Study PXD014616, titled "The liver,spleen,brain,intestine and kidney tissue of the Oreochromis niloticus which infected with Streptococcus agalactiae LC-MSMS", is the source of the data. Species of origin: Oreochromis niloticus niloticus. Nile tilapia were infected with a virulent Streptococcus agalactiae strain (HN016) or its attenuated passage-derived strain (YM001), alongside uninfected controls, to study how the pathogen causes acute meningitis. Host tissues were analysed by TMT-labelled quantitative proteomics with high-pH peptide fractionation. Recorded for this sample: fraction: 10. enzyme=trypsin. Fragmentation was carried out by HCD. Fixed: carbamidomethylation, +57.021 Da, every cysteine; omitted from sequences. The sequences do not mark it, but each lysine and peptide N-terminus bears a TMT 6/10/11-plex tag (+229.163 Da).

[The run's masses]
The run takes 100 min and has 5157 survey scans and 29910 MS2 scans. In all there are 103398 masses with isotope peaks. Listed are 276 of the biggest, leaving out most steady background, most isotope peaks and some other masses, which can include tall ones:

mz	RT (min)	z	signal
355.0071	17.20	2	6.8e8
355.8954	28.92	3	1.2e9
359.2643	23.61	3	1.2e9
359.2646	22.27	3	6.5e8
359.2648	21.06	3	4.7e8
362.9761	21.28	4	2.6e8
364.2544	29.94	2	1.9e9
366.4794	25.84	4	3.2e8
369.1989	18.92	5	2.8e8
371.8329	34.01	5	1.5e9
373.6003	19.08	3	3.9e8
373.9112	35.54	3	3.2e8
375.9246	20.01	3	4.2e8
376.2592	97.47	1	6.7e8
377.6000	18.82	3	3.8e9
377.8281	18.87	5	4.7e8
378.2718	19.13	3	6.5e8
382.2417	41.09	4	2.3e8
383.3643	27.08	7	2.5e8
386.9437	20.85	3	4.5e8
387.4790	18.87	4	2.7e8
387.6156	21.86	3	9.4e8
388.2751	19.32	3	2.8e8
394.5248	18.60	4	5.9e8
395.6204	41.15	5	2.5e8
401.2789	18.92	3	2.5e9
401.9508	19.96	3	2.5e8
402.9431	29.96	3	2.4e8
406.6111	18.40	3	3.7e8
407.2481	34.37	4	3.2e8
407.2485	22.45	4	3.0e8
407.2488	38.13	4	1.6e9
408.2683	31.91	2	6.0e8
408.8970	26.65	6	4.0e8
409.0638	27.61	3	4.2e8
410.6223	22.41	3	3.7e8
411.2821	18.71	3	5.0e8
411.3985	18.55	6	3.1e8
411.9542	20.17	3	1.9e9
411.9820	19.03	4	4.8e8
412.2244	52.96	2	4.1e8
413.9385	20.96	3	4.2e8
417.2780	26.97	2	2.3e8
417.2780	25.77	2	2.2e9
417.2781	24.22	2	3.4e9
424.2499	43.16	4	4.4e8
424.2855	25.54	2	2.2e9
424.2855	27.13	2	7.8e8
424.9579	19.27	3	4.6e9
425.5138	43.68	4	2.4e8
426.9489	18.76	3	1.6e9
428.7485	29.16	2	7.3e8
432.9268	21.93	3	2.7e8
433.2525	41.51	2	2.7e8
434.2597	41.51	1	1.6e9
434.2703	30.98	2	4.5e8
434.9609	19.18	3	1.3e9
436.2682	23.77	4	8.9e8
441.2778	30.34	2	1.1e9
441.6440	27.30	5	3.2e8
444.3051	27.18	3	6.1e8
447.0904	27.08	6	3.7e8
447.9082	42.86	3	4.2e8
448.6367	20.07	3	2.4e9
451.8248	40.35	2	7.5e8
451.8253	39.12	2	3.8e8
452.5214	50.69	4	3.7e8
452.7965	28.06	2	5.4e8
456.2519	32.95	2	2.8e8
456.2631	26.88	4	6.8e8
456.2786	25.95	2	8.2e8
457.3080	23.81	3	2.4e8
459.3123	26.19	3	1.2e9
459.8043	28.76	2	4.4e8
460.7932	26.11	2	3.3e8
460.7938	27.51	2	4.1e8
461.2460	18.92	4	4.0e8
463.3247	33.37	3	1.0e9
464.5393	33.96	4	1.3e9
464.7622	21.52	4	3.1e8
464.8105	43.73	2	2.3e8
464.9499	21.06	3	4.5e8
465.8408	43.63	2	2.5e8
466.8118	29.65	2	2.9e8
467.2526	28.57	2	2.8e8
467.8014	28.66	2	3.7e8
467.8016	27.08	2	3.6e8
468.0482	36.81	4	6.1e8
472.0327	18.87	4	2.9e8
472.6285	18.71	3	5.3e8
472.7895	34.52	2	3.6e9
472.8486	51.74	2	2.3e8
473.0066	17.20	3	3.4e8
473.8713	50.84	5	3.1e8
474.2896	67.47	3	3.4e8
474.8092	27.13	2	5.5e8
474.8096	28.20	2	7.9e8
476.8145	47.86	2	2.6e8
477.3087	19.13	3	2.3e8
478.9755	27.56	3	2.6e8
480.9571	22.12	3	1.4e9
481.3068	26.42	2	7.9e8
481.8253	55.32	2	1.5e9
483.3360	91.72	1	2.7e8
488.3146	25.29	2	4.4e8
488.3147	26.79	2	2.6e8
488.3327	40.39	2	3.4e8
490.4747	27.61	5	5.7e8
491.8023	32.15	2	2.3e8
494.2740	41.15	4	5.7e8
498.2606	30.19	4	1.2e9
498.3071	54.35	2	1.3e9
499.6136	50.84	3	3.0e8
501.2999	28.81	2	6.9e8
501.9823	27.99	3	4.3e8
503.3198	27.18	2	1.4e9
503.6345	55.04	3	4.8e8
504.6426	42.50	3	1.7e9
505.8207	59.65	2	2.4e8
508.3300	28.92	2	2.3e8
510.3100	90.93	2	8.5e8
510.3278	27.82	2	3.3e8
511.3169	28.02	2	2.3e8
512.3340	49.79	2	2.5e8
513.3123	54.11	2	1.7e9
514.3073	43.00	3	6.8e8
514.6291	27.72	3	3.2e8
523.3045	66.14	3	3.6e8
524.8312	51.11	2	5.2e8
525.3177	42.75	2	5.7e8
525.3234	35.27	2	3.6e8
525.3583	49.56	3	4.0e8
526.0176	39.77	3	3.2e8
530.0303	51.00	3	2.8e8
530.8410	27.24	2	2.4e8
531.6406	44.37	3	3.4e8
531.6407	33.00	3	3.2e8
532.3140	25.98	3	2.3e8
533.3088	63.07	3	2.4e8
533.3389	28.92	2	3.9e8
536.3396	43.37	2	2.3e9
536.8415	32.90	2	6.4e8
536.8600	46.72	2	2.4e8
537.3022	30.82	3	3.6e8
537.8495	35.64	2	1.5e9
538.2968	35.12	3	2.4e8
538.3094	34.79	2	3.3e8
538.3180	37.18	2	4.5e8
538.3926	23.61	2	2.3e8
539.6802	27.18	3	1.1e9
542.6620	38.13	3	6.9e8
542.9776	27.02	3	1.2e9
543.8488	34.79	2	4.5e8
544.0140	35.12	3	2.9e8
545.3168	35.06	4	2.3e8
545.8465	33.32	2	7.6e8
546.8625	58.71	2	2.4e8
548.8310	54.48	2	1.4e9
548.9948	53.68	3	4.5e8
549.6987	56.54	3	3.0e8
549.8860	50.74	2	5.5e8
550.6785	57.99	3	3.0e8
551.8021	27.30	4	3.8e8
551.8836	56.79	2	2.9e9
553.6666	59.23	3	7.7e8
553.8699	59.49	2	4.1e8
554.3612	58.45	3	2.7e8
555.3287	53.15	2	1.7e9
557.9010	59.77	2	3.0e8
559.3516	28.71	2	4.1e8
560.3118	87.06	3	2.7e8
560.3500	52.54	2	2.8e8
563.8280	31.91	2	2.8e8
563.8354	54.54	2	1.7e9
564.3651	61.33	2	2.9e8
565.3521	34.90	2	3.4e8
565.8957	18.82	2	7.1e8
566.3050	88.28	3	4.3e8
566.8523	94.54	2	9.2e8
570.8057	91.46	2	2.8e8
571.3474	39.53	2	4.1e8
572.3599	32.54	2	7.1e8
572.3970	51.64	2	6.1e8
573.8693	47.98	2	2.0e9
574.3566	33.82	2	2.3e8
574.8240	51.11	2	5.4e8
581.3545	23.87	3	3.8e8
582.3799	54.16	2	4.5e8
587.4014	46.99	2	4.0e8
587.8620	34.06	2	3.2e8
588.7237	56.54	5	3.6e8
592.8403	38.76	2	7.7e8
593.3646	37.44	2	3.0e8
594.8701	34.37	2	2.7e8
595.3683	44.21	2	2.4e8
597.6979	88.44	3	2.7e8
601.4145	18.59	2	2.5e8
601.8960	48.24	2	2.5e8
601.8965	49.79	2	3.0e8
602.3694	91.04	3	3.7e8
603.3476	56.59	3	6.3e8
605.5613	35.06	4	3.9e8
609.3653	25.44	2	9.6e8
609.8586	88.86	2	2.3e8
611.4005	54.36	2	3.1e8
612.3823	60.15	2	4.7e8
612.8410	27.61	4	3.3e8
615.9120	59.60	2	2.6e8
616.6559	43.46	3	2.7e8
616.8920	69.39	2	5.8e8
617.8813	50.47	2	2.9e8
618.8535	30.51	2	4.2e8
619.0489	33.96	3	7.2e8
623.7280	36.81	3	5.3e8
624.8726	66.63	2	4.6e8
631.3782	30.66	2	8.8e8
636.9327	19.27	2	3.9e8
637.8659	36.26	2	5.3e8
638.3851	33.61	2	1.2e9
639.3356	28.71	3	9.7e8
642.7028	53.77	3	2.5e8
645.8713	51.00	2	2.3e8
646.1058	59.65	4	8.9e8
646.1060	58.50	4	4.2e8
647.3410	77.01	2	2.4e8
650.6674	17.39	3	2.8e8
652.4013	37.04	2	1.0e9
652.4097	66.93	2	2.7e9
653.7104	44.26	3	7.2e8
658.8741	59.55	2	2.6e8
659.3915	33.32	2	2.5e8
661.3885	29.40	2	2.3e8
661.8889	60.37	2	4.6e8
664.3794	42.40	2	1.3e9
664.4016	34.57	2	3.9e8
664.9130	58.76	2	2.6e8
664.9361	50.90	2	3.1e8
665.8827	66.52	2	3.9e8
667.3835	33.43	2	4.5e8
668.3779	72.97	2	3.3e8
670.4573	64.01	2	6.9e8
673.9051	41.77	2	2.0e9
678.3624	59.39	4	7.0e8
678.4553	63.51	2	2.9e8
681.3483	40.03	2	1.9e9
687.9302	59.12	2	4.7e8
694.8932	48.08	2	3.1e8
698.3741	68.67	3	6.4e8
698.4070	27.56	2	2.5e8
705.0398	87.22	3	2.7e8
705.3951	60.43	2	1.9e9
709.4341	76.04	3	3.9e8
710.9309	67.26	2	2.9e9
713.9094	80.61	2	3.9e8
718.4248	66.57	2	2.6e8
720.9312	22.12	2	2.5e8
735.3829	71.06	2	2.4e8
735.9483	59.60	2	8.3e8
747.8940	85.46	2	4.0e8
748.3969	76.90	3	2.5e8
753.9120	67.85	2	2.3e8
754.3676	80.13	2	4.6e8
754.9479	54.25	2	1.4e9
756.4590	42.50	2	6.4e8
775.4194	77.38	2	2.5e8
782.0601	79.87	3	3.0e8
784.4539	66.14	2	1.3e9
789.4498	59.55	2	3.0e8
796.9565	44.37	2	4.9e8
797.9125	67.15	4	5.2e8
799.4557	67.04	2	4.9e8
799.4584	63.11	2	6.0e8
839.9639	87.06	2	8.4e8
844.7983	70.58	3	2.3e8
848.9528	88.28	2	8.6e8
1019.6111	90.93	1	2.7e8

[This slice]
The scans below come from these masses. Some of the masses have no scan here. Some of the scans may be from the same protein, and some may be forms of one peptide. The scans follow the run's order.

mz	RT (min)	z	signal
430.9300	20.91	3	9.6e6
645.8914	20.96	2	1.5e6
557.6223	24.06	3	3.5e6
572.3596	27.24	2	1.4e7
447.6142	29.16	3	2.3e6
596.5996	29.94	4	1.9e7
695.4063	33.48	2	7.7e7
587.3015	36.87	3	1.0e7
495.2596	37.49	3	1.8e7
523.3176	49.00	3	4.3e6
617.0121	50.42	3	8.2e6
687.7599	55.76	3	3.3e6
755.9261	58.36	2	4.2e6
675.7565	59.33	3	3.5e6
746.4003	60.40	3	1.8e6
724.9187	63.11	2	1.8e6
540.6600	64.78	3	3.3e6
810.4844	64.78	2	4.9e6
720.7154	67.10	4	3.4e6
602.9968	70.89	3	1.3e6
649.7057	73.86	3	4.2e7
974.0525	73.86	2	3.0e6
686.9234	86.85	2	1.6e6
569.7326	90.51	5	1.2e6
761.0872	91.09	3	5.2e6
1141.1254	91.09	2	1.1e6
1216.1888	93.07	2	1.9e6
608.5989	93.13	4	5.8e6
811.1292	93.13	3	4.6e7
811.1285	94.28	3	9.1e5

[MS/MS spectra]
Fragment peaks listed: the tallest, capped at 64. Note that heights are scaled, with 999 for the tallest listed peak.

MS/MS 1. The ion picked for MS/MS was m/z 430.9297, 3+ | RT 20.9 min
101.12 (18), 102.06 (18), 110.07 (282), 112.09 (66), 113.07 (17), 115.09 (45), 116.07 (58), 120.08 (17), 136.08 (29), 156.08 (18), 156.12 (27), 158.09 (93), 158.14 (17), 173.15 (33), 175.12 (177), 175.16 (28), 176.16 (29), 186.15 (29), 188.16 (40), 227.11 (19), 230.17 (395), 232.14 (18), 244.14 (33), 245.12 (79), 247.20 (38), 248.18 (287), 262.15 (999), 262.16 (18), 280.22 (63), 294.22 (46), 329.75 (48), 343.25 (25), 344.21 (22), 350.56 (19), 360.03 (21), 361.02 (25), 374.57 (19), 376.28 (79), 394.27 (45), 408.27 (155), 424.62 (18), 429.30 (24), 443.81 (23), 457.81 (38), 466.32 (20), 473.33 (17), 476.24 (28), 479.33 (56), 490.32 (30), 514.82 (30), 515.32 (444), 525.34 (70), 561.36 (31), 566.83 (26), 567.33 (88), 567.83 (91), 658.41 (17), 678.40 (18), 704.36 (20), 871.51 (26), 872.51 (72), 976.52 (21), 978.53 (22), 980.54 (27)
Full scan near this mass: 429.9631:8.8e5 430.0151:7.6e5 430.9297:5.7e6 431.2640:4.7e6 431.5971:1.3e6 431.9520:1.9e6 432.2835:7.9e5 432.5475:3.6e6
Putative peptide: KVEVDSR - secure
From: trypsin (A0A669E140)
Assigned peaks:
ion	m/z
y2	262.15
b5++	515.32
cleaved tag	230.17
y1	175.12
b3++	408.27
y1-NH3	158.09
y2-NH3	245.12
imm(R-NH3)	112.09
b1++	294.22
b4++	457.81
y2-H2O	244.14
y4	476.24
y6	704.36
imm(E)	102.06

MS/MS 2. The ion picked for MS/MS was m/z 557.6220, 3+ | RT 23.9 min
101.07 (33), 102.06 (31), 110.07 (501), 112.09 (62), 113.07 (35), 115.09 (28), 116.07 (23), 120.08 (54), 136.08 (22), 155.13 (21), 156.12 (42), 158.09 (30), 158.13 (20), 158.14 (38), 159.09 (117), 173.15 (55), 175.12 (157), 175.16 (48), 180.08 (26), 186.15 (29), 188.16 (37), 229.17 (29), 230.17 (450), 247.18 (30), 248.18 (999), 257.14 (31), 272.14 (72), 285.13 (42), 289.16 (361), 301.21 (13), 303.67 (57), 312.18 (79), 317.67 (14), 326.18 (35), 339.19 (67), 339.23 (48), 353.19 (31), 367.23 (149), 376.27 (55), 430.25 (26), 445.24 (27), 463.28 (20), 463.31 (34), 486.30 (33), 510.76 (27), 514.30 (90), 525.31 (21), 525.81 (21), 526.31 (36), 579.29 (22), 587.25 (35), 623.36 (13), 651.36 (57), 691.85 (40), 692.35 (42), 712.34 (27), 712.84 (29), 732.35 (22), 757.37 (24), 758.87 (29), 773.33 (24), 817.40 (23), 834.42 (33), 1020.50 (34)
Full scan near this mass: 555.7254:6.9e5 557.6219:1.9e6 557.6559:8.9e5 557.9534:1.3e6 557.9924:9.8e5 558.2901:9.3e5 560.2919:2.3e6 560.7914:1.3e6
Putative peptide: unknown

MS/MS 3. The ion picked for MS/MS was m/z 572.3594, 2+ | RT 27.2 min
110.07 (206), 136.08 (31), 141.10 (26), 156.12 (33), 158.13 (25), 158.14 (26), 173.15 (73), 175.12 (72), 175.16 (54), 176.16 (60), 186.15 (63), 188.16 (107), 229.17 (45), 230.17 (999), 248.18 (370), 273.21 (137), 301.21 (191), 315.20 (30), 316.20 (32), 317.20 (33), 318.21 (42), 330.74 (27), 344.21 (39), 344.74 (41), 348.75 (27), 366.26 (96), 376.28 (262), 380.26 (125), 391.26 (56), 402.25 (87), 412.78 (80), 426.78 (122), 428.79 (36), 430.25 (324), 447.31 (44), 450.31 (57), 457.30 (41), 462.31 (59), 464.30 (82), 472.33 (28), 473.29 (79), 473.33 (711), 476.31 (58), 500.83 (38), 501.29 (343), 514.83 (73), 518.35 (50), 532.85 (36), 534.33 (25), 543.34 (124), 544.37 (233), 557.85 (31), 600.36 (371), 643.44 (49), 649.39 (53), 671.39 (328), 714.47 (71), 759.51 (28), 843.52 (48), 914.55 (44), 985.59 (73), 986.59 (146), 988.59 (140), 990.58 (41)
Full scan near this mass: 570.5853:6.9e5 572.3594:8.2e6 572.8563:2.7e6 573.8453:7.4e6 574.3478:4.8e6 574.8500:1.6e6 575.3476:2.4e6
Putative peptide: AEAVAPK - secure
From: Apoptosis inhibitor 5 (API5, I3KES5)
Assigned peaks:
ion	m/z
cleaved tag	230.17
y2	473.33
b4	600.36
b3	501.29
b5	671.39
b2	430.25
y1	376.28
y3	544.37
b1	301.21
a1	273.21
a2	402.25
a3	473.29
y5	714.47
y6	843.52

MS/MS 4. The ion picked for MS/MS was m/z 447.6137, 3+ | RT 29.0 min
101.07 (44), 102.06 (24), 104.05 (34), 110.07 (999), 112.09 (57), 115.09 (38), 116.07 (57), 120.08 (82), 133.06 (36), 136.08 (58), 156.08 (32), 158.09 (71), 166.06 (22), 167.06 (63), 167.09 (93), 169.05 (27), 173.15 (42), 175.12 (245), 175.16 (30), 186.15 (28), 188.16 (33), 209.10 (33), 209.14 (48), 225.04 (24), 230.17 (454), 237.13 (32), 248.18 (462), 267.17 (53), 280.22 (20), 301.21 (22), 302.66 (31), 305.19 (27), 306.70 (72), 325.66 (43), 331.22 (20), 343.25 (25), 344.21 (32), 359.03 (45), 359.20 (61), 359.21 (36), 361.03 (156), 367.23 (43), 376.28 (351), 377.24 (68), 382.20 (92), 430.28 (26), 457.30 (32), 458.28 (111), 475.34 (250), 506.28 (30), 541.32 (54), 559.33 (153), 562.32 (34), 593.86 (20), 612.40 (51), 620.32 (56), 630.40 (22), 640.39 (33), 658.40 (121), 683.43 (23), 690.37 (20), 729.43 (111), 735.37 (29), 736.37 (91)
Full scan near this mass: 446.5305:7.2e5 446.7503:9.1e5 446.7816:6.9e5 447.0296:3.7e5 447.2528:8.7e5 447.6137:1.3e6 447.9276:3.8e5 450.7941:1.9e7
Putative peptide: EVTVAHVK - secure
From: Leucine rich repeat (in FLII) interacting protein 1a (lrrfip1a, A0A669BXQ8)
Assigned peaks:
ion	m/z
imm(H)	110.07
cleaved tag	230.17
y1	376.28
y2	475.34
b3	559.33
b4	658.40
b2	458.28
b5	729.43
y3++	306.70
b3-H2O	541.32
y3	612.40
int. HV-CO	209.14
b1	359.21
int. AH	209.10
b4-H2O	640.39
int. HV	237.13
a2	430.28
imm(E)	102.06
y4	683.43
a4	630.40
a1	331.22

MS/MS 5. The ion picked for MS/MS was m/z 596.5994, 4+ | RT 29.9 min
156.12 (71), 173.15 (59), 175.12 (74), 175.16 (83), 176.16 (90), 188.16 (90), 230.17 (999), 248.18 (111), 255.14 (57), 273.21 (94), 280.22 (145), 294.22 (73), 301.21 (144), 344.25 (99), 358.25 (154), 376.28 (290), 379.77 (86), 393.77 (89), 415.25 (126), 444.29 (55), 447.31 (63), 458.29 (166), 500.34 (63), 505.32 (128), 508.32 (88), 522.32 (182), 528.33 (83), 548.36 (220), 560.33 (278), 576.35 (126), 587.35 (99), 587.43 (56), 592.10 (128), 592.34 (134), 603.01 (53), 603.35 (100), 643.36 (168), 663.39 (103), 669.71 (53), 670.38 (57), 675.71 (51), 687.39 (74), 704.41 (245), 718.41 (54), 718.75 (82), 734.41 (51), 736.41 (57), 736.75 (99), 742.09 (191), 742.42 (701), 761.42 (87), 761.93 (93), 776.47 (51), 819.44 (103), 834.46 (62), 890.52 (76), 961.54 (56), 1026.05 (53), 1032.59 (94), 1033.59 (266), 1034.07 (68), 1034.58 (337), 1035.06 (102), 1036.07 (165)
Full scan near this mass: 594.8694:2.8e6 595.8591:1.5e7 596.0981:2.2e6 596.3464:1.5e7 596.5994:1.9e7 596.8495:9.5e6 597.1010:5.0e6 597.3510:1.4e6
Putative peptide: KQAEQYKDQAEK with an M+1 precursor - secure
From: Myosin, heavy chain 11a, smooth muscle (MYH11, A0A669CGZ8)
Assigned peaks:
ion	m/z
cleaved tag	230.17
y1	376.28
b8+++	560.33
y4	704.41
b5++	522.32
b4++	458.29
b2++	358.25
precursor-NH3++++ isotope	592.34
y2	505.32
precursor-NH3++++	592.10
y3	576.35
y5	819.44
b9+++ isotope	603.35
b3++	393.77
y4-NH3	687.39
b1++	294.22
y10++	834.46
y7++	670.38
b1	587.43
b9+++	603.01
b11+++	669.71
y8++	734.41

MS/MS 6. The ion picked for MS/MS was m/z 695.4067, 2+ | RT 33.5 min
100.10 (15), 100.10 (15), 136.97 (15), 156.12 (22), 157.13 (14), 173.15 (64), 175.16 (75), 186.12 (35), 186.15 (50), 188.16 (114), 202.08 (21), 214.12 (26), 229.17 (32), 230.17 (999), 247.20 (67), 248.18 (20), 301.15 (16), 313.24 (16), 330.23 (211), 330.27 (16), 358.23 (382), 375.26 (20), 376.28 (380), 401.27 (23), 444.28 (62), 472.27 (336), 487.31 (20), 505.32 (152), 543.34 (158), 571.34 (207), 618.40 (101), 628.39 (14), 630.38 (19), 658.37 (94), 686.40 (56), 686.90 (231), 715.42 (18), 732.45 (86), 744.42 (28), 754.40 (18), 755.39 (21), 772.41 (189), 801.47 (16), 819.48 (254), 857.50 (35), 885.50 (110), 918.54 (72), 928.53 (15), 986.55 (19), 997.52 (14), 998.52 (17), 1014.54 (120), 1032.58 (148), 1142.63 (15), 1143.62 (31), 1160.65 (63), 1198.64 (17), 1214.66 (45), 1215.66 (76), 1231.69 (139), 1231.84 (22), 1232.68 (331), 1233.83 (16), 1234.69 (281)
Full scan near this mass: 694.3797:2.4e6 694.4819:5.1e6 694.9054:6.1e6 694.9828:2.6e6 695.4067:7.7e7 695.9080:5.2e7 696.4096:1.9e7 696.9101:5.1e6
Putative peptide: QNVSNLEK - secure
From: Myosin, heavy chain 11a, smooth muscle (MYH11, A0A669CGZ8)
Assigned peaks:
ion	m/z
cleaved tag	230.17
b1	358.23
y1	376.28
b2	472.27
y5	819.48
precursor-NH3++	686.90
a1	330.23
b3	571.34
b5	772.41
a3	543.34
y2	505.32
y7	1032.58
b7	1014.54
b6	885.50
y3	618.40
b4	658.37
y4	732.45
y6	918.54
a2	444.28
precursor-H2O++	686.40
a6	857.50
int. NV-CO	186.12
a5	744.42
int. NV	214.12
int. SN	202.08
b5-NH3	755.39
y2-H2O	487.31
a4	630.38
a7	986.55
b5-H2O	754.40
y4-NH3	715.42
b7-NH3 isotope	998.52
int. NVS	301.15
y5-H2O	801.47
b7-NH3	997.52

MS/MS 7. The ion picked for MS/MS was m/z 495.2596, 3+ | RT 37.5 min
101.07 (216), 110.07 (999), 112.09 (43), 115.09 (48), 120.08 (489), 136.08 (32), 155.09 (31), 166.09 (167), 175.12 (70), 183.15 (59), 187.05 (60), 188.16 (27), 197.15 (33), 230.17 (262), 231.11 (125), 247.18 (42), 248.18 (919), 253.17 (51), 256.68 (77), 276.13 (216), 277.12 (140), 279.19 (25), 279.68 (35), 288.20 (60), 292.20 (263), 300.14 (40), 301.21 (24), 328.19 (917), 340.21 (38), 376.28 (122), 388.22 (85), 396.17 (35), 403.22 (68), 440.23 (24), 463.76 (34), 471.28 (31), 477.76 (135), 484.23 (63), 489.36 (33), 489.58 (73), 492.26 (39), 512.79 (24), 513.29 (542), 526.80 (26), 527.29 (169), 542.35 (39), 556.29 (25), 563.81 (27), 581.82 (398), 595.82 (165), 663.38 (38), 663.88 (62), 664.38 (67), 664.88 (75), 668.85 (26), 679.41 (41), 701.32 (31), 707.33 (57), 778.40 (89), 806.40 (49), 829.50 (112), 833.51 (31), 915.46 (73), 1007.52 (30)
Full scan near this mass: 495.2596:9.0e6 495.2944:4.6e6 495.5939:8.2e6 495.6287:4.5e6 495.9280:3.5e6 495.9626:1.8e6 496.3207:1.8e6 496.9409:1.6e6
Putative peptide: no reliable match

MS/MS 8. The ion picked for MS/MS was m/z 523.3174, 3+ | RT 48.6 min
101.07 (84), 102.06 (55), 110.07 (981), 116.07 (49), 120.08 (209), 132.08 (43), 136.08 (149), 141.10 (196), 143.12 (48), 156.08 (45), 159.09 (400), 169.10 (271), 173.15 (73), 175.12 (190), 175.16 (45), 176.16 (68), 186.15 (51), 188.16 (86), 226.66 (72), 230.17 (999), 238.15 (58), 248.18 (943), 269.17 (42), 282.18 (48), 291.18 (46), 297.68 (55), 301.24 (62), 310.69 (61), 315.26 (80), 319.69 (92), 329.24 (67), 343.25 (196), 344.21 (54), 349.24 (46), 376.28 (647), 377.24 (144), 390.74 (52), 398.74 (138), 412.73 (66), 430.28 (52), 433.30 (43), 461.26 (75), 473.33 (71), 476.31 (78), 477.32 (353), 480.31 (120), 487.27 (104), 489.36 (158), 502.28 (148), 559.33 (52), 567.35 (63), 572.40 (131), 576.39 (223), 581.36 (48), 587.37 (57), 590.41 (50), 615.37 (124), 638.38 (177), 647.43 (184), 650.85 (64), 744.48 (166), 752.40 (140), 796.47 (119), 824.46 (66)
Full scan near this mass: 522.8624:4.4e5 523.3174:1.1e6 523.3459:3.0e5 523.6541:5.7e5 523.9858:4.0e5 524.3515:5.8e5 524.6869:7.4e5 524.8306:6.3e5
Putative peptide: LHTGWPAVTK - secure
From: Complement factor I (cfi, A0A669FAF3)
Assigned peaks:
ion	m/z
cleaved tag	230.17
imm(H)	110.07
y1	376.28
imm(W)	159.09
y2	477.32
int. PA	169.10
y3	576.39
b1	343.25
int. PA-CO	141.10
y4	647.43
b4	638.38
y5	744.48
b2	480.31
a5	796.47
b4++	319.69
a1	315.26
b6++	461.26
b5++	412.73
b5	824.46
b4-H2O++	310.69
b3	581.36
b3-H2O++	282.18
b3++	291.18

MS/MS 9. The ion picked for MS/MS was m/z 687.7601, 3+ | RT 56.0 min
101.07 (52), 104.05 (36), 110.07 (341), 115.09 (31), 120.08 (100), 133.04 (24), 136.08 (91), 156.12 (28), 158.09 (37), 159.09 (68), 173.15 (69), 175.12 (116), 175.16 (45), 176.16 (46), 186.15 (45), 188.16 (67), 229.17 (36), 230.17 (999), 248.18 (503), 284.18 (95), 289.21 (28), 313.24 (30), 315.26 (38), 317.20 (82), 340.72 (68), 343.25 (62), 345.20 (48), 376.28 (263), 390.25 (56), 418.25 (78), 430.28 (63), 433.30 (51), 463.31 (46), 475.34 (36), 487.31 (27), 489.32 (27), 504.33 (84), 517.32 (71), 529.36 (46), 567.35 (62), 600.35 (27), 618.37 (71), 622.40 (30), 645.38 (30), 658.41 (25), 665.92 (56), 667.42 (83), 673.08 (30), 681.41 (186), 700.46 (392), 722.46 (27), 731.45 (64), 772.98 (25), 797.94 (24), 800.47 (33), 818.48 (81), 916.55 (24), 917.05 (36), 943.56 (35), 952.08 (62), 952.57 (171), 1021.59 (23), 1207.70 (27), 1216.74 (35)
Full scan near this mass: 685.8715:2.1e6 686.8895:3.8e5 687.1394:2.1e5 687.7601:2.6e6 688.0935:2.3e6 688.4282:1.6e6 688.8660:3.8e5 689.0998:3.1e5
Putative peptide: STVTLSWKPVQK - secure
From: Apoptosis inhibitor 5 (API5, I3KES5)
Assigned peaks:
ion	m/z
cleaved tag	230.17
y4	700.46
y1	376.28
b8++	681.41
y2	504.33
b1	317.20
b6	818.48
b2	418.25
b3	517.32
b4	618.37
imm(W)	159.09
b5	731.45
a2	390.25
y7++	665.92
imm(Q)	101.07
y5++	529.36
b6-H2O	800.47
y6++	622.40
a1	289.21
y8++	722.46
a3	489.32
b4-H2O	600.35
y2-NH3	487.31
y9++	772.98

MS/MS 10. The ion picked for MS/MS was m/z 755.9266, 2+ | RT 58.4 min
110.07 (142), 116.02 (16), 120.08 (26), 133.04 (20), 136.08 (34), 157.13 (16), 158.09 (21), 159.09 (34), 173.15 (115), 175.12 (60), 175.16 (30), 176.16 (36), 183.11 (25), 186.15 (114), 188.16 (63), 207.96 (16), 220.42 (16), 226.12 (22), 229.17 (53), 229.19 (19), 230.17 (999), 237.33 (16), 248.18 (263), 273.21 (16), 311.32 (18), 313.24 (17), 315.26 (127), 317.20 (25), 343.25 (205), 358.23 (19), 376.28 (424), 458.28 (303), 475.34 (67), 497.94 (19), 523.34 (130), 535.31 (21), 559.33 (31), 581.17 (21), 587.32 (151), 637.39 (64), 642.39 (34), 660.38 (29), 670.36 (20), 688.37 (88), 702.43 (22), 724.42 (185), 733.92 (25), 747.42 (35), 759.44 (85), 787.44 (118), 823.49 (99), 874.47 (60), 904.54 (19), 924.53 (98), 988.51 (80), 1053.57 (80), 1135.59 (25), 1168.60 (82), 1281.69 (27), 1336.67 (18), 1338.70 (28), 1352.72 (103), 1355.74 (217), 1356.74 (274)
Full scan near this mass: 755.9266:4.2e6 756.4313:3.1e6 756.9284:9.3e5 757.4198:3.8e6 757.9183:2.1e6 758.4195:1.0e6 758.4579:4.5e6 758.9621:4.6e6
Putative peptide: LDETVSNFK - secure
From: ISG15 ubiquitin like modifier (LOC106098718, A0A669E2L8)
Assigned peaks:
ion	m/z
cleaved tag	230.17
y1	376.28
b2	458.28
b1	343.25
y4	724.42
b3	587.32
y2	523.34
a1	315.26
b5	787.44
y5	823.49
y6	924.53
b4	688.37
a5	759.44
y8	1168.60
y7	1053.57
b7	988.51
y3	637.39
b6	874.47
precursor-NH3++	747.42
a3	559.33
a4	660.38
imm(F)	120.08
b8	1135.59
b4-H2O	670.36

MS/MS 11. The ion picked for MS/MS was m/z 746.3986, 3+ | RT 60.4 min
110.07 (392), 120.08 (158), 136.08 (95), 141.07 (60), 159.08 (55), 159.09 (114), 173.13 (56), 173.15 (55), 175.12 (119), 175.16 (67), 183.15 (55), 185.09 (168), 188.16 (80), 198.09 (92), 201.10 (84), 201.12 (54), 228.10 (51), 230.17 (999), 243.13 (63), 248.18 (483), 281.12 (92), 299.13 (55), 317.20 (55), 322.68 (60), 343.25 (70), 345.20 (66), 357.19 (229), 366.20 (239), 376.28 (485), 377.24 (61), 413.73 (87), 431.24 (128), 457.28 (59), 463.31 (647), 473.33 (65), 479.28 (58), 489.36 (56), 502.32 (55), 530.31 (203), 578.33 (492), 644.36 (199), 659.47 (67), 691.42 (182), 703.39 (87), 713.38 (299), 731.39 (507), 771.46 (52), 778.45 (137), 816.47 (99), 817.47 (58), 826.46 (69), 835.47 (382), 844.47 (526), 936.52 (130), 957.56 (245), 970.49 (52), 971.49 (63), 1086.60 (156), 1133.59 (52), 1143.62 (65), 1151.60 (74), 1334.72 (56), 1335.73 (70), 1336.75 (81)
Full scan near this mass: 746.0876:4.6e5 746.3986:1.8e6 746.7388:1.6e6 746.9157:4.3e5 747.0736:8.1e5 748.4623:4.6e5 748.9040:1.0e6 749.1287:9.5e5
Putative peptide: SNVNSLLEGGTTGSLDSK - probable
From: Ndrg family member 3a (NDRG3, A0A669E7L5)
Assigned peaks:
ion	m/z
cleaved tag	230.17
y2	463.31
b6	844.47
b5	731.39
y3	578.33
y1	376.28
y6	835.47
b5-H2O	713.38
b7	957.56
b3	530.31
b4	644.36
y4	691.42
b8	1086.60
y5	778.45
y7	936.52
b2	431.24
a6	816.47
a5	703.39
y10	1151.60
b6-H2O	826.46
b9	1143.62
int. LE	243.13
int. GT-H2O	141.07
y6-H2O	817.47
int. SL-CO	173.13
int. GT	159.08
b1	317.20
a3	502.32
int. SL	201.12
y10-H2O	1133.59

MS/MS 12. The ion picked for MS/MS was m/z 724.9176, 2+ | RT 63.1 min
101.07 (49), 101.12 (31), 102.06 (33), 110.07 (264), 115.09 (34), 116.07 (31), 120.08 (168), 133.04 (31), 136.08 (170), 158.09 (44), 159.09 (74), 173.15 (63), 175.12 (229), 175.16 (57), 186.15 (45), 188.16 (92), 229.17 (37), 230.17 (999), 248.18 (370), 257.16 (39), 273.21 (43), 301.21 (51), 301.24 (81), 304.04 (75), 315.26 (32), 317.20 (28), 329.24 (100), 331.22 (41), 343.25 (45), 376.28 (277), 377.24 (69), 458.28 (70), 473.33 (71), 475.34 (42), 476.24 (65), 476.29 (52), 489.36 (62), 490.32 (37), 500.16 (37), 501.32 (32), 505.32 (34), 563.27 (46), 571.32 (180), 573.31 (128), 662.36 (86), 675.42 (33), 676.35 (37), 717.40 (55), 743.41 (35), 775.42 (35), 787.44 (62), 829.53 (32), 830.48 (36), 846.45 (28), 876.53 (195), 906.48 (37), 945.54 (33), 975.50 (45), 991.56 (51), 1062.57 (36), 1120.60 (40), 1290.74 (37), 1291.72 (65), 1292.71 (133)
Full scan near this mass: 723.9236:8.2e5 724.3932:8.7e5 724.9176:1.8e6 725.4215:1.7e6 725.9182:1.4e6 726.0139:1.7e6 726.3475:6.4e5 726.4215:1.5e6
Putative peptide: VEN[Deamidated]GLYVGIVR - secure
From: Fibulin-1 (FBLN1, A0A669EUS3)
Assigned peaks:
ion	m/z
cleaved tag	230.17
y1	175.12
y8	876.53
imm(Y)	136.08
b3	573.31
b1	329.24
a1	301.24
b2	458.28
y9	991.56
y1-NH3	158.09
y10	1120.60
y2-NH3	257.16
b6	906.48
b8	1062.57
b5	743.41
imm(E)	102.06

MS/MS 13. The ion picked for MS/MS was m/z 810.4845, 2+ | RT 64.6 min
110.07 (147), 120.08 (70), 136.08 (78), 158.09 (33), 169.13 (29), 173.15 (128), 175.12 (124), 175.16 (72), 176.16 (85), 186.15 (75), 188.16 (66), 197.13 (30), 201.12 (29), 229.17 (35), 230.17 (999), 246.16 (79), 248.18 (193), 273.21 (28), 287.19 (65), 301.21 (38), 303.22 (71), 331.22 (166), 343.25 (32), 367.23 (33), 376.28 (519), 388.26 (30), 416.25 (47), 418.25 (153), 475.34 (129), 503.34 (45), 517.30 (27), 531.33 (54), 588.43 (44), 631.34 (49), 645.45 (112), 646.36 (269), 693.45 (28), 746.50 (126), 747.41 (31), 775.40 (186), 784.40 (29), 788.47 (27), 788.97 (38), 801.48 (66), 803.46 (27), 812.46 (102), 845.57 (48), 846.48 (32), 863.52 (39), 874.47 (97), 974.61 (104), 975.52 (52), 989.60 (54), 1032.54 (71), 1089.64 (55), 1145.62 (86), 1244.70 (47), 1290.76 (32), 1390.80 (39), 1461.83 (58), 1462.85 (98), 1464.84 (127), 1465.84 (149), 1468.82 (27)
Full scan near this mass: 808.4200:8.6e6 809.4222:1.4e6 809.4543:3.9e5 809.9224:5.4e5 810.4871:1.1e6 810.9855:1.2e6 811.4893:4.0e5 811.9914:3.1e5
Putative peptide: TSIDEVTGLVK - secure
From: Complement factor I (cfi, A0A669FAF3)
Assigned peaks:
ion	m/z
cleaved tag	230.17
y1	376.28
b4	646.36
b5	775.40
b1	331.22
b2	418.25
y2	475.34
y5	746.50
y4	645.45
y7	974.61
b6	874.47
b9	1145.62
a1	303.22
b8	1032.54
precursor-H2O++	801.48
y8	1089.64
b3	531.33
b7	975.52
y6	845.57
b10	1244.70
a3	503.34
y3	588.43
a6	846.48
a5	747.41
int. SI	201.12

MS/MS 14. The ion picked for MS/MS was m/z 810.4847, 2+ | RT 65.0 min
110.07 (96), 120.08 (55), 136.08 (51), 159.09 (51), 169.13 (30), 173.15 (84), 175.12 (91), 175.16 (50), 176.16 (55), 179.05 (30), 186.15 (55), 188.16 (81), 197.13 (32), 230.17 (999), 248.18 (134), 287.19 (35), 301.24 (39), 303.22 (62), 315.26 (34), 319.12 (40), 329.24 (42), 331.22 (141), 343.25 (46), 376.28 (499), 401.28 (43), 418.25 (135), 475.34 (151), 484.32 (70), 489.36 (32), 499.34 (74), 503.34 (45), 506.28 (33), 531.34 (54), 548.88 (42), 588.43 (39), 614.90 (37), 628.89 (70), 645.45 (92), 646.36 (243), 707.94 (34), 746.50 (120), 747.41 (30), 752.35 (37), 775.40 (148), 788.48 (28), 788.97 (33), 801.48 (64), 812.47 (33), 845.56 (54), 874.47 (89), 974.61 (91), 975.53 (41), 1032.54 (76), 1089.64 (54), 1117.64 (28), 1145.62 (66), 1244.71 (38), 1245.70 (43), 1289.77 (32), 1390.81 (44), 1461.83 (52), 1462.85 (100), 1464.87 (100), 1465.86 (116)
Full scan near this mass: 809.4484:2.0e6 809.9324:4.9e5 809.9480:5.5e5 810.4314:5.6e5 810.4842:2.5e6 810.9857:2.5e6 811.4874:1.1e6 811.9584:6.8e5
The same precursor as scan 13 and at about the same time. Recurring here: scan 13's y1, y2, y3, y4, y5, y6, y7 and y8.
Putative peptide: TSIDEVTGLVK - secure
From: Complement factor I (cfi, A0A669FAF3)
Assigned peaks:
ion	m/z
cleaved tag	230.17
y1	376.28
b4	646.36
y2	475.34
b5	775.40
b1	331.22
b2	418.25
y5	746.50
y4	645.45
y7	974.61
b6	874.47
b8	1032.54
b9	1145.62
precursor-H2O++	801.48
a1	303.22
y8	1089.64
y6	845.56
b3	531.34
a3	503.34
y3	588.43
a5	747.41

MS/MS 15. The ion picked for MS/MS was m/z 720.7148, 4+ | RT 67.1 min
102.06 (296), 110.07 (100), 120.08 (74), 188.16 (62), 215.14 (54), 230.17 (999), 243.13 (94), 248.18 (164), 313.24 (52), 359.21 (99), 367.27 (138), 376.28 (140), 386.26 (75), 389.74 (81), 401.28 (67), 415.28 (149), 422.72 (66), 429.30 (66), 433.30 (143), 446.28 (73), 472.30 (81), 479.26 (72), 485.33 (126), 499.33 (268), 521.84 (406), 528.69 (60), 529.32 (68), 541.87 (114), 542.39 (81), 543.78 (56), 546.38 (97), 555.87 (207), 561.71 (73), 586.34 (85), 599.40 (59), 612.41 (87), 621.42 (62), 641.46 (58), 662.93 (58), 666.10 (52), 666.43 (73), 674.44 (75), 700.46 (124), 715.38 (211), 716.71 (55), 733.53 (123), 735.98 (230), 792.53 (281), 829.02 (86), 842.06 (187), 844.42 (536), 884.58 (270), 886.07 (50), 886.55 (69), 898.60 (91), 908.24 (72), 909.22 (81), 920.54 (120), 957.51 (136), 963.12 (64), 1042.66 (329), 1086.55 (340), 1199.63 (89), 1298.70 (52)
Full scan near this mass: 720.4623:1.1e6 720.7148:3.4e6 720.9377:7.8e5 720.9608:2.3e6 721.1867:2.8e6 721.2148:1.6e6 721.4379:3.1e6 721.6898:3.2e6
Putative peptide: LKEPAILTNTVKPLQLGK - secure
From: trypsin (A0A669E140)
Assigned peaks:
ion	m/z
cleaved tag	230.17
imm(E)	102.06
y6	884.58
b5++	499.33
b6++	555.87
b3++	415.28
y2	433.30
y1	376.28
y3	546.38
b7++	612.41
y11++	829.02
y4	674.44
b12+++ isotope	666.43
y7++	621.42
b8++	662.93
b12+++	666.10

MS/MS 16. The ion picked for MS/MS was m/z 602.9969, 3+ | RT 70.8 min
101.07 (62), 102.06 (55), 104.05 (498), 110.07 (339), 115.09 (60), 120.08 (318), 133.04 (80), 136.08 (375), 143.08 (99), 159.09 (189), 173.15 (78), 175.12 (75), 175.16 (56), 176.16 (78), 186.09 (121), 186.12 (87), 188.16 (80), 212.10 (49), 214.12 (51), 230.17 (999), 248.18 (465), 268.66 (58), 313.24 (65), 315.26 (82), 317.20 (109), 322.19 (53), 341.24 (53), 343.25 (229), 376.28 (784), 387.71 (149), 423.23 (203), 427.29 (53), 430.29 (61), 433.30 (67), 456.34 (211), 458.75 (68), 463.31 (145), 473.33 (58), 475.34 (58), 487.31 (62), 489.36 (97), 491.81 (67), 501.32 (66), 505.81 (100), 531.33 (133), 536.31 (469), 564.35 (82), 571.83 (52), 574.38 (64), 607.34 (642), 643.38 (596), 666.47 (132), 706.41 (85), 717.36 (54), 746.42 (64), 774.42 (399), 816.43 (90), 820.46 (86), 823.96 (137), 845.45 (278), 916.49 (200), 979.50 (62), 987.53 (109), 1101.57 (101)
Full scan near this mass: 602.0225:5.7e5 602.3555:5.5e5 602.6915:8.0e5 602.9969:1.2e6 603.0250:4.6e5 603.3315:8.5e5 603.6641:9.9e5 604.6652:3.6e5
Putative peptide: LWNMAAANVACK - secure
From: Complement factor I (cfi, A0A669FAF3)
Assigned peaks:
ion	m/z
cleaved tag	230.17
y1	376.28
y3	607.34
b3	643.38
imm(M)	104.05
y2	536.31
b4	774.42
b5	845.45
b1	343.25
b6	916.49
imm(W)	159.09
int. AN	186.09
b7	987.53
b8	1101.57
int. AA	143.08
int. NV-CO	186.12
y5	820.46
y4	706.41
a1	315.26
imm(C(cam))	133.04
a4	746.42
int. AA-CO	115.09
y2++	268.66
int. NV	214.12

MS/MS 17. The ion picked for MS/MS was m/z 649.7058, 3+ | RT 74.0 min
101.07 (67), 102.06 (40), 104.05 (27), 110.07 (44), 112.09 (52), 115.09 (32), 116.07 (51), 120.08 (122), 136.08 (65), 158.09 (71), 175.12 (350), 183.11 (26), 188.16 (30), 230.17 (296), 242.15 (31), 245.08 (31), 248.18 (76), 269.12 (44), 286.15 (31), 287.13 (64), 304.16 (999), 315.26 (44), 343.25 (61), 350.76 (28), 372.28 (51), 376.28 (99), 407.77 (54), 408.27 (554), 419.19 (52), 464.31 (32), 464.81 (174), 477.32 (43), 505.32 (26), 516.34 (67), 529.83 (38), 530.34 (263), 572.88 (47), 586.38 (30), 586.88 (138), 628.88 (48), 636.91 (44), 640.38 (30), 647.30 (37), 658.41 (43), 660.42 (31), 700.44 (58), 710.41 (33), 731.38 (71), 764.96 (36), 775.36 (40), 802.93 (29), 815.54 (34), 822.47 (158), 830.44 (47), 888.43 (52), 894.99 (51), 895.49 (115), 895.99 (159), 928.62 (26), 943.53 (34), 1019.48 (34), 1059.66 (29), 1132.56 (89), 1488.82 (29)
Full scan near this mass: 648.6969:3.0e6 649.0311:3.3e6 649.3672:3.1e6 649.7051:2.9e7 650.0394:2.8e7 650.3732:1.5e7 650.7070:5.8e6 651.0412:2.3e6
Putative peptide: LKDLMLQVEDER - secure
From: Myosin, heavy chain 11a, smooth muscle (MYH11, A0A669CGZ8)
Assigned peaks:
ion	m/z
y2	304.16
b3++	408.27
y1	175.12
cleaved tag	230.17
b5++	530.34
b4++	464.81
b10++	822.47
b6++	586.88
y9	1132.56
y1-NH3	158.09
imm(Q)	101.07
y2-NH3	287.13
b1	343.25
b8++	700.44
y3	419.19
imm(R-NH3)	112.09
y7	888.43
a1	315.26
imm(E)	102.06
y6	775.36
y5	647.30
b9++	764.96
y8	1019.48
b3	815.54
int. ED	245.08
y2-H2O	286.15
int. LQ	242.15
int. KDL	586.38
y11++	802.93
b5	1059.66
b2++	350.76
imm(M)	104.05
b4	928.62

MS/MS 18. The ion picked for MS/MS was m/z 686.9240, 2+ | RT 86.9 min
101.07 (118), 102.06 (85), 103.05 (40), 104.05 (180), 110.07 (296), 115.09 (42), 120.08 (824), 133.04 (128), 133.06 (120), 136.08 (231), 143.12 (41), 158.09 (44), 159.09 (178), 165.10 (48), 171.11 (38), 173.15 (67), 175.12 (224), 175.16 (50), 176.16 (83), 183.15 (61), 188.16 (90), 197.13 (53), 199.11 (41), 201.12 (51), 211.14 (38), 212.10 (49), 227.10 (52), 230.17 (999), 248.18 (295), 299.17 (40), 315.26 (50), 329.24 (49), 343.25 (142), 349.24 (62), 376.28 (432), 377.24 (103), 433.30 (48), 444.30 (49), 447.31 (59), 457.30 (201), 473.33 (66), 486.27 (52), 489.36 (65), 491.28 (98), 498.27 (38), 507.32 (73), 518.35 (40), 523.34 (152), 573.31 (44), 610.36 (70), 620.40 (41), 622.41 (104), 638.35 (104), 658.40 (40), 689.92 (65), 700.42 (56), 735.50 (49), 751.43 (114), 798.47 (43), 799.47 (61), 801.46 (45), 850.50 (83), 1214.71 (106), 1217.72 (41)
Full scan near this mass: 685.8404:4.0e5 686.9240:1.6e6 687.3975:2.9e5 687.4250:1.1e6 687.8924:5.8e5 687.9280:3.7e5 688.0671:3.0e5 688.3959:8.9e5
Putative peptide: FNFLVFK - secure
From: UDP-glucuronosyltransferase (A0A669CG95)
Assigned peaks:
ion	m/z
cleaved tag	230.17
imm(F)	120.08
y1	376.28
y2	523.34
b4	751.43
b3	638.35
y3	622.41
b1	377.24
b2	491.28
b5	850.50
a3	610.36
a1	349.24
y4	735.50

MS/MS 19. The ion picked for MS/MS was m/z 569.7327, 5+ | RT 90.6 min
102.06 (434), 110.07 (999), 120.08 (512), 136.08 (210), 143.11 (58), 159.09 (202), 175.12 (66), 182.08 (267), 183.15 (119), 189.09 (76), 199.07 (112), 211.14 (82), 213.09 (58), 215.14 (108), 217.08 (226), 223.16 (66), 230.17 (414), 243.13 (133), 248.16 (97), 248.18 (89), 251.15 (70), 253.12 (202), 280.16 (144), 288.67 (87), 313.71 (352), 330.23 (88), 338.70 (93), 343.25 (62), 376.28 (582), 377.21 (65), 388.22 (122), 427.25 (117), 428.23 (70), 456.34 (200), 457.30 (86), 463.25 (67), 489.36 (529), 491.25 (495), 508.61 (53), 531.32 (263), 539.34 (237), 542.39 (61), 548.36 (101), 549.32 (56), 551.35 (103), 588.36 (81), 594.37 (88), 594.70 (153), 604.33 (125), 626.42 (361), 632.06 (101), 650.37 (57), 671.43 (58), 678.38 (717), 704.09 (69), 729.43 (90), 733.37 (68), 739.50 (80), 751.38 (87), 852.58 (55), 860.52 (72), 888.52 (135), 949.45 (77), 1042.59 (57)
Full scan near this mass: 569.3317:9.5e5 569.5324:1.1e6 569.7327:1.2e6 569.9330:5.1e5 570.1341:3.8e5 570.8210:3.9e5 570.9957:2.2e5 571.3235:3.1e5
Putative peptide: no confident match

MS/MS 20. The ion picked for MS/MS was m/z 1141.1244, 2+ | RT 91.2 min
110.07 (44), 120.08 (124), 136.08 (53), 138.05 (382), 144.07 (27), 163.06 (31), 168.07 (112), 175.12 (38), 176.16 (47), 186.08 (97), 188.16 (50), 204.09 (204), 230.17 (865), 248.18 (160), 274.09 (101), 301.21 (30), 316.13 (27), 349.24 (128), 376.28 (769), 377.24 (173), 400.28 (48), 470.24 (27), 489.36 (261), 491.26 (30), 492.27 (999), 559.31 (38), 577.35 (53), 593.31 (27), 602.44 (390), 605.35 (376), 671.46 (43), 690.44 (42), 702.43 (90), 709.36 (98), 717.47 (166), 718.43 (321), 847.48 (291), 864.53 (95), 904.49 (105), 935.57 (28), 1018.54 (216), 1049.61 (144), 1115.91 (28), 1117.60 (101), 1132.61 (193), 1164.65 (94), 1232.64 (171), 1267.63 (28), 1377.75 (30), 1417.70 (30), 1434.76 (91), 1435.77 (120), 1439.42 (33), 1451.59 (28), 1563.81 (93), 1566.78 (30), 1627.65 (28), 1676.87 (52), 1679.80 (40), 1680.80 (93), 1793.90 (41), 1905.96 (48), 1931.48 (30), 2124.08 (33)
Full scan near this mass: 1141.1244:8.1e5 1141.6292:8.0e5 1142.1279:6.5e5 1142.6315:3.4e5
Putative peptide: FDILEGNVDNAFDIIK - secure
From: Fibulin-1 (FBLN1, A0A669EUS3)
Assigned peaks:
ion	m/z
b2	492.27
cleaved tag	230.17
y1	376.28
y3	602.44
b3	605.35
b4	718.43
b5	847.48
y2	489.36
b7	1018.54
precursor-NH3++	1132.61
b1	377.24
b9	1232.64
y4	717.47
y7	1049.61
a1	349.24
imm(F)	120.08
y11 isotope	1435.77
b6	904.49
b8	1117.60
y5	864.53
y8	1164.65
y12	1563.81
y11	1434.76
a3	577.35
y13	1676.87
b15	1905.96
a4	690.44
b13	1679.80
b11	1417.70
y10	1377.75
y6	935.57

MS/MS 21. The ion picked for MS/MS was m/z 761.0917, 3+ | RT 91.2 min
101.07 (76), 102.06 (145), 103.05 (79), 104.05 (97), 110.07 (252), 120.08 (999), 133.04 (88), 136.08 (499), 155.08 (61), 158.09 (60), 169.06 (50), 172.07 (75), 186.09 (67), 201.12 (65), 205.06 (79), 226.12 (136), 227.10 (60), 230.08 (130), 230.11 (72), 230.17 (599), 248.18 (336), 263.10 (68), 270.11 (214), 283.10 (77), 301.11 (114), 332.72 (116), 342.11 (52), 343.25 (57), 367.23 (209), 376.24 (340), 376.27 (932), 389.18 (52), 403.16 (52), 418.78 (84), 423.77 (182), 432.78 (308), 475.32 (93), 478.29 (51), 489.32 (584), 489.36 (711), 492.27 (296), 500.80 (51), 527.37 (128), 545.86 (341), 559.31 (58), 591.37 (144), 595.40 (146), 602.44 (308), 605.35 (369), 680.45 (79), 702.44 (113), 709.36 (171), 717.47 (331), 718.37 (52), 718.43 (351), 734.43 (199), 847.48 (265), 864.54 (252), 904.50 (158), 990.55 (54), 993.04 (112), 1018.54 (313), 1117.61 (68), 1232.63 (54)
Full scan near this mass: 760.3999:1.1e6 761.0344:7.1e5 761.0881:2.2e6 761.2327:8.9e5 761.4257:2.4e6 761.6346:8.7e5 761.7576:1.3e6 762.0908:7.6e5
The same neutral mass as scan 20, at another charge and at about the same time. The peaks in common include scan 20's b7, b8, b9, y1, y2, y3, y4 and y5.
Putative peptide: FDILEGNVDNAFDIIK - probable
From: Fibulin-1 (FBLN1, A0A669EUS3)
Assigned peaks:
ion	m/z
imm(F)	120.08
y1	376.27
y2	489.36
cleaved tag	230.17
b3	605.35
b4	718.43
y4	717.47
b7	1018.54
y3	602.44
b2	492.27
b5	847.48
y5	864.54
b6	904.50
imm(E)	102.06
int. DN	230.08
int. EGN	301.11
int. EGN-H2O	283.10
int. GN	172.07
b8	1117.61
int. FD	263.10
int. NA	186.09
int. NA-CO	158.09
a7	990.55
b9	1232.63

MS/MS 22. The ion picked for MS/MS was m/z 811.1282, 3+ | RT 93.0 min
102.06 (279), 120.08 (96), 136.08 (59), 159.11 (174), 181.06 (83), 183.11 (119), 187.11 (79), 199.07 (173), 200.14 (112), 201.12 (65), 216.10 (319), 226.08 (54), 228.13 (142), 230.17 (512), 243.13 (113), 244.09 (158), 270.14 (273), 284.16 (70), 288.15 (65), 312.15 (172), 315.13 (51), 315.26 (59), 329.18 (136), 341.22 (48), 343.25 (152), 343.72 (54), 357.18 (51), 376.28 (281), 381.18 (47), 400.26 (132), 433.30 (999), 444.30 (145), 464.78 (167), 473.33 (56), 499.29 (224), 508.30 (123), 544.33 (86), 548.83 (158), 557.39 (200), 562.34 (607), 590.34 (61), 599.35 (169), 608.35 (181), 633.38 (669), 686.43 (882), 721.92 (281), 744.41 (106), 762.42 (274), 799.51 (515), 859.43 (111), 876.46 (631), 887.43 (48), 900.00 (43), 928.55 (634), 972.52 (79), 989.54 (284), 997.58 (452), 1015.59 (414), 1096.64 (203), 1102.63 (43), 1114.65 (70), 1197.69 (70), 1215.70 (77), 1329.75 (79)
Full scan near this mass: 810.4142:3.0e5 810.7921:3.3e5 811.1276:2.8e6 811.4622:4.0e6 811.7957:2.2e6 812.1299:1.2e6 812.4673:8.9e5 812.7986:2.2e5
Putative peptide: ITIELESVTNLLNEAEGK - secure
From: Myosin, heavy chain 11a, smooth muscle (MYH11, A0A669CGZ8)
Assigned peaks:
ion	m/z
y2	433.30
b4	686.43
y4	633.38
b6	928.55
y6	876.46
y3	562.34
b5	799.51
cleaved tag	230.17
b7-H2O	997.58
b7	1015.59
int. TN	216.10
y7	989.54
y1	376.28
imm(E)	102.06
y5	762.42
int. SVT-H2O	270.14
b8-H2O	1096.64
b3	557.39
int. SV-CO	159.11
int. NE	244.09
b1	343.25
b2	444.30
int. NL	228.13
int. TNL	329.18
int. VT-H2O	183.11
int. IE	243.13
int. NL-CO	200.14
y6-NH3	859.43
y5-H2O	744.41
y3-H2O	544.33
y7-NH3	972.52
b10	1329.75
int. SV	187.11
b9	1215.70
b8	1114.65
b9-H2O	1197.69
int. VT	201.12
int. SVT	288.15
a1	315.26
int. NE-H2O	226.08
int. LNE	357.18
int. NEA	315.13
int. NLL	341.22
y8	1102.63

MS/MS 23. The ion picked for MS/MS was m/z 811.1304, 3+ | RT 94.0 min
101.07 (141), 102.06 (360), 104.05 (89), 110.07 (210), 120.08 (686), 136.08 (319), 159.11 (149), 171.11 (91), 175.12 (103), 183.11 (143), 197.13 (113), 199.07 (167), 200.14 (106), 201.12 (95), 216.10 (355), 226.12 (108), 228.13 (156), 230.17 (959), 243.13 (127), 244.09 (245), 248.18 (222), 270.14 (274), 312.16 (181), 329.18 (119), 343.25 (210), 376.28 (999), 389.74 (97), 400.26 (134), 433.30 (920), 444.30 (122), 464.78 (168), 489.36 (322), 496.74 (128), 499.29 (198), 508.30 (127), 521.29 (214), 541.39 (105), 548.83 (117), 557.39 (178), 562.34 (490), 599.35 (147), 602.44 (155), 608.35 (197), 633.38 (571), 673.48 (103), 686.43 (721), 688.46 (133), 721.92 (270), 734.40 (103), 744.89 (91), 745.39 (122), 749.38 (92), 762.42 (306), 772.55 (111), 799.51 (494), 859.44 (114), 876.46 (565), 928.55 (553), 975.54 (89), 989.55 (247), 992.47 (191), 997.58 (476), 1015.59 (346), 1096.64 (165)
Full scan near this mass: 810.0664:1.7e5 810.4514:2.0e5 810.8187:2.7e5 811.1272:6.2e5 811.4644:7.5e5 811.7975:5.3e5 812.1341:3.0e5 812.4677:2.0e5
Same precursor as scan 22. Shared peaks include scan 22's b7, y1, y2, y3, y4, y5, y6 and y7.
Putative peptide: ITIELESVTNLLNEAEGK - secure
From: Myosin, heavy chain 11a, smooth muscle (MYH11, A0A669CGZ8)
Assigned peaks:
ion	m/z
y1	376.28
cleaved tag	230.17
y2	433.30
b4	686.43
y4	633.38
y6	876.46
b6	928.55
b5	799.51
y3	562.34
b7-H2O	997.58
imm(E)	102.06
int. TN	216.10
b7	1015.59
y5	762.42
y7	989.55
int. NE	244.09
b1	343.25
b3	557.39
b8-H2O	1096.64
int. NL	228.13
int. VT-H2O	183.11
int. IE	243.13
y5-NH3	745.39
b2	444.30
int. TNL	329.18
y6-NH3	859.44
int. NL-CO	200.14
int. VT	201.12

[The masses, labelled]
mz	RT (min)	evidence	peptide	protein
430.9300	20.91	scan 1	KVEVDSR	trypsin (A0A669E140)
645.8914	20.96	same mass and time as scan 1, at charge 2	KVEVDSR	trypsin (A0A669E140)
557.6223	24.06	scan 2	no label	-
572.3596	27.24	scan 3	AEAVAPK	API5
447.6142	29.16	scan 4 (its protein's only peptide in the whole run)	EVTVAHVK	lrrfip1a (rests on one peptide)
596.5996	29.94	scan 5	KQAEQYKDQAEK with an M+1 precursor	MYH11
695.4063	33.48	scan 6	QNVSNLEK	MYH11
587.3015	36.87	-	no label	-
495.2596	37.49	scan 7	no label	-
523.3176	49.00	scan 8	LHTGWPAVTK	cfi
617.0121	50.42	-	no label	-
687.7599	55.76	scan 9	STVTLSWKPVQK	API5
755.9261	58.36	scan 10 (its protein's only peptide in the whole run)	LDETVSNFK	ISG15 ubiquitin like modifier (A0A669E2L8) (rests on one peptide)
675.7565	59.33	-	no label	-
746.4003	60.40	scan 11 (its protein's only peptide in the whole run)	SNVNSLLEGGTTGSLDSK	NDRG3 (rests on one peptide)
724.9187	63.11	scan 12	VEN[Deamidated]GLYVGIVR	FBLN1
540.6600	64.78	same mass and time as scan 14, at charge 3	TSIDEVTGLVK	cfi
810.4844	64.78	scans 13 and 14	TSIDEVTGLVK	cfi
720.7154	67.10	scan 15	LKEPAILTNTVKPLQLGK	trypsin (A0A669E140)
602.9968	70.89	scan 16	LWNMAAANVACK	cfi
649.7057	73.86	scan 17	LKDLMLQVEDER	MYH11
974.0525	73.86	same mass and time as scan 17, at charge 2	LKDLMLQVEDER	MYH11
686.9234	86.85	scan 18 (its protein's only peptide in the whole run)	FNFLVFK	UDP-glucuronosyltransferase (A0A669CG95) (rests on one peptide)
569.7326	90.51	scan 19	no label	-
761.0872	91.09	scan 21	FDILEGNVDNAFDIIK	FBLN1
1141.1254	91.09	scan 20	FDILEGNVDNAFDIIK	FBLN1
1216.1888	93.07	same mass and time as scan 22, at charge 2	ITIELESVTNLLNEAEGK	MYH11
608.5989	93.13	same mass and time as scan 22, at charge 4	ITIELESVTNLLNEAEGK	MYH11
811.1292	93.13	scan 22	ITIELESVTNLLNEAEGK	MYH11
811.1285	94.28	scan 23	ITIELESVTNLLNEAEGK	MYH11

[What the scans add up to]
- Scans 1 and 15: 2 peptides of trypsin (A0A669E140). These scans cover residues 82-88 and 116-133 of its 255 residues.
- Scans 3 and 9: 2 peptides of Apoptosis inhibitor 5 (API5, I3KES5). These scans cover residues 438-456 of its 527 residues.
- Scans 5, 6, 17, 22 and 23: 4 peptides of Myosin, heavy chain 11a, smooth muscle (MYH11, A0A669CGZ8). These scans cover residues 1292-1309, 1448-1455 and 1858-1881 of its 1978 residues.
- Scans 8, 13, 14 and 16: 3 peptides of Complement factor I (cfi, A0A669FAF3). These scans cover residues 160-170, 188-199 and 634-643 of its 646 residues.
- Scans 12, 20 and 21: 2 peptides of Fibulin-1 (FBLN1, A0A669EUS3). These scans cover residues 616-631 and 633-643 of its 685 residues.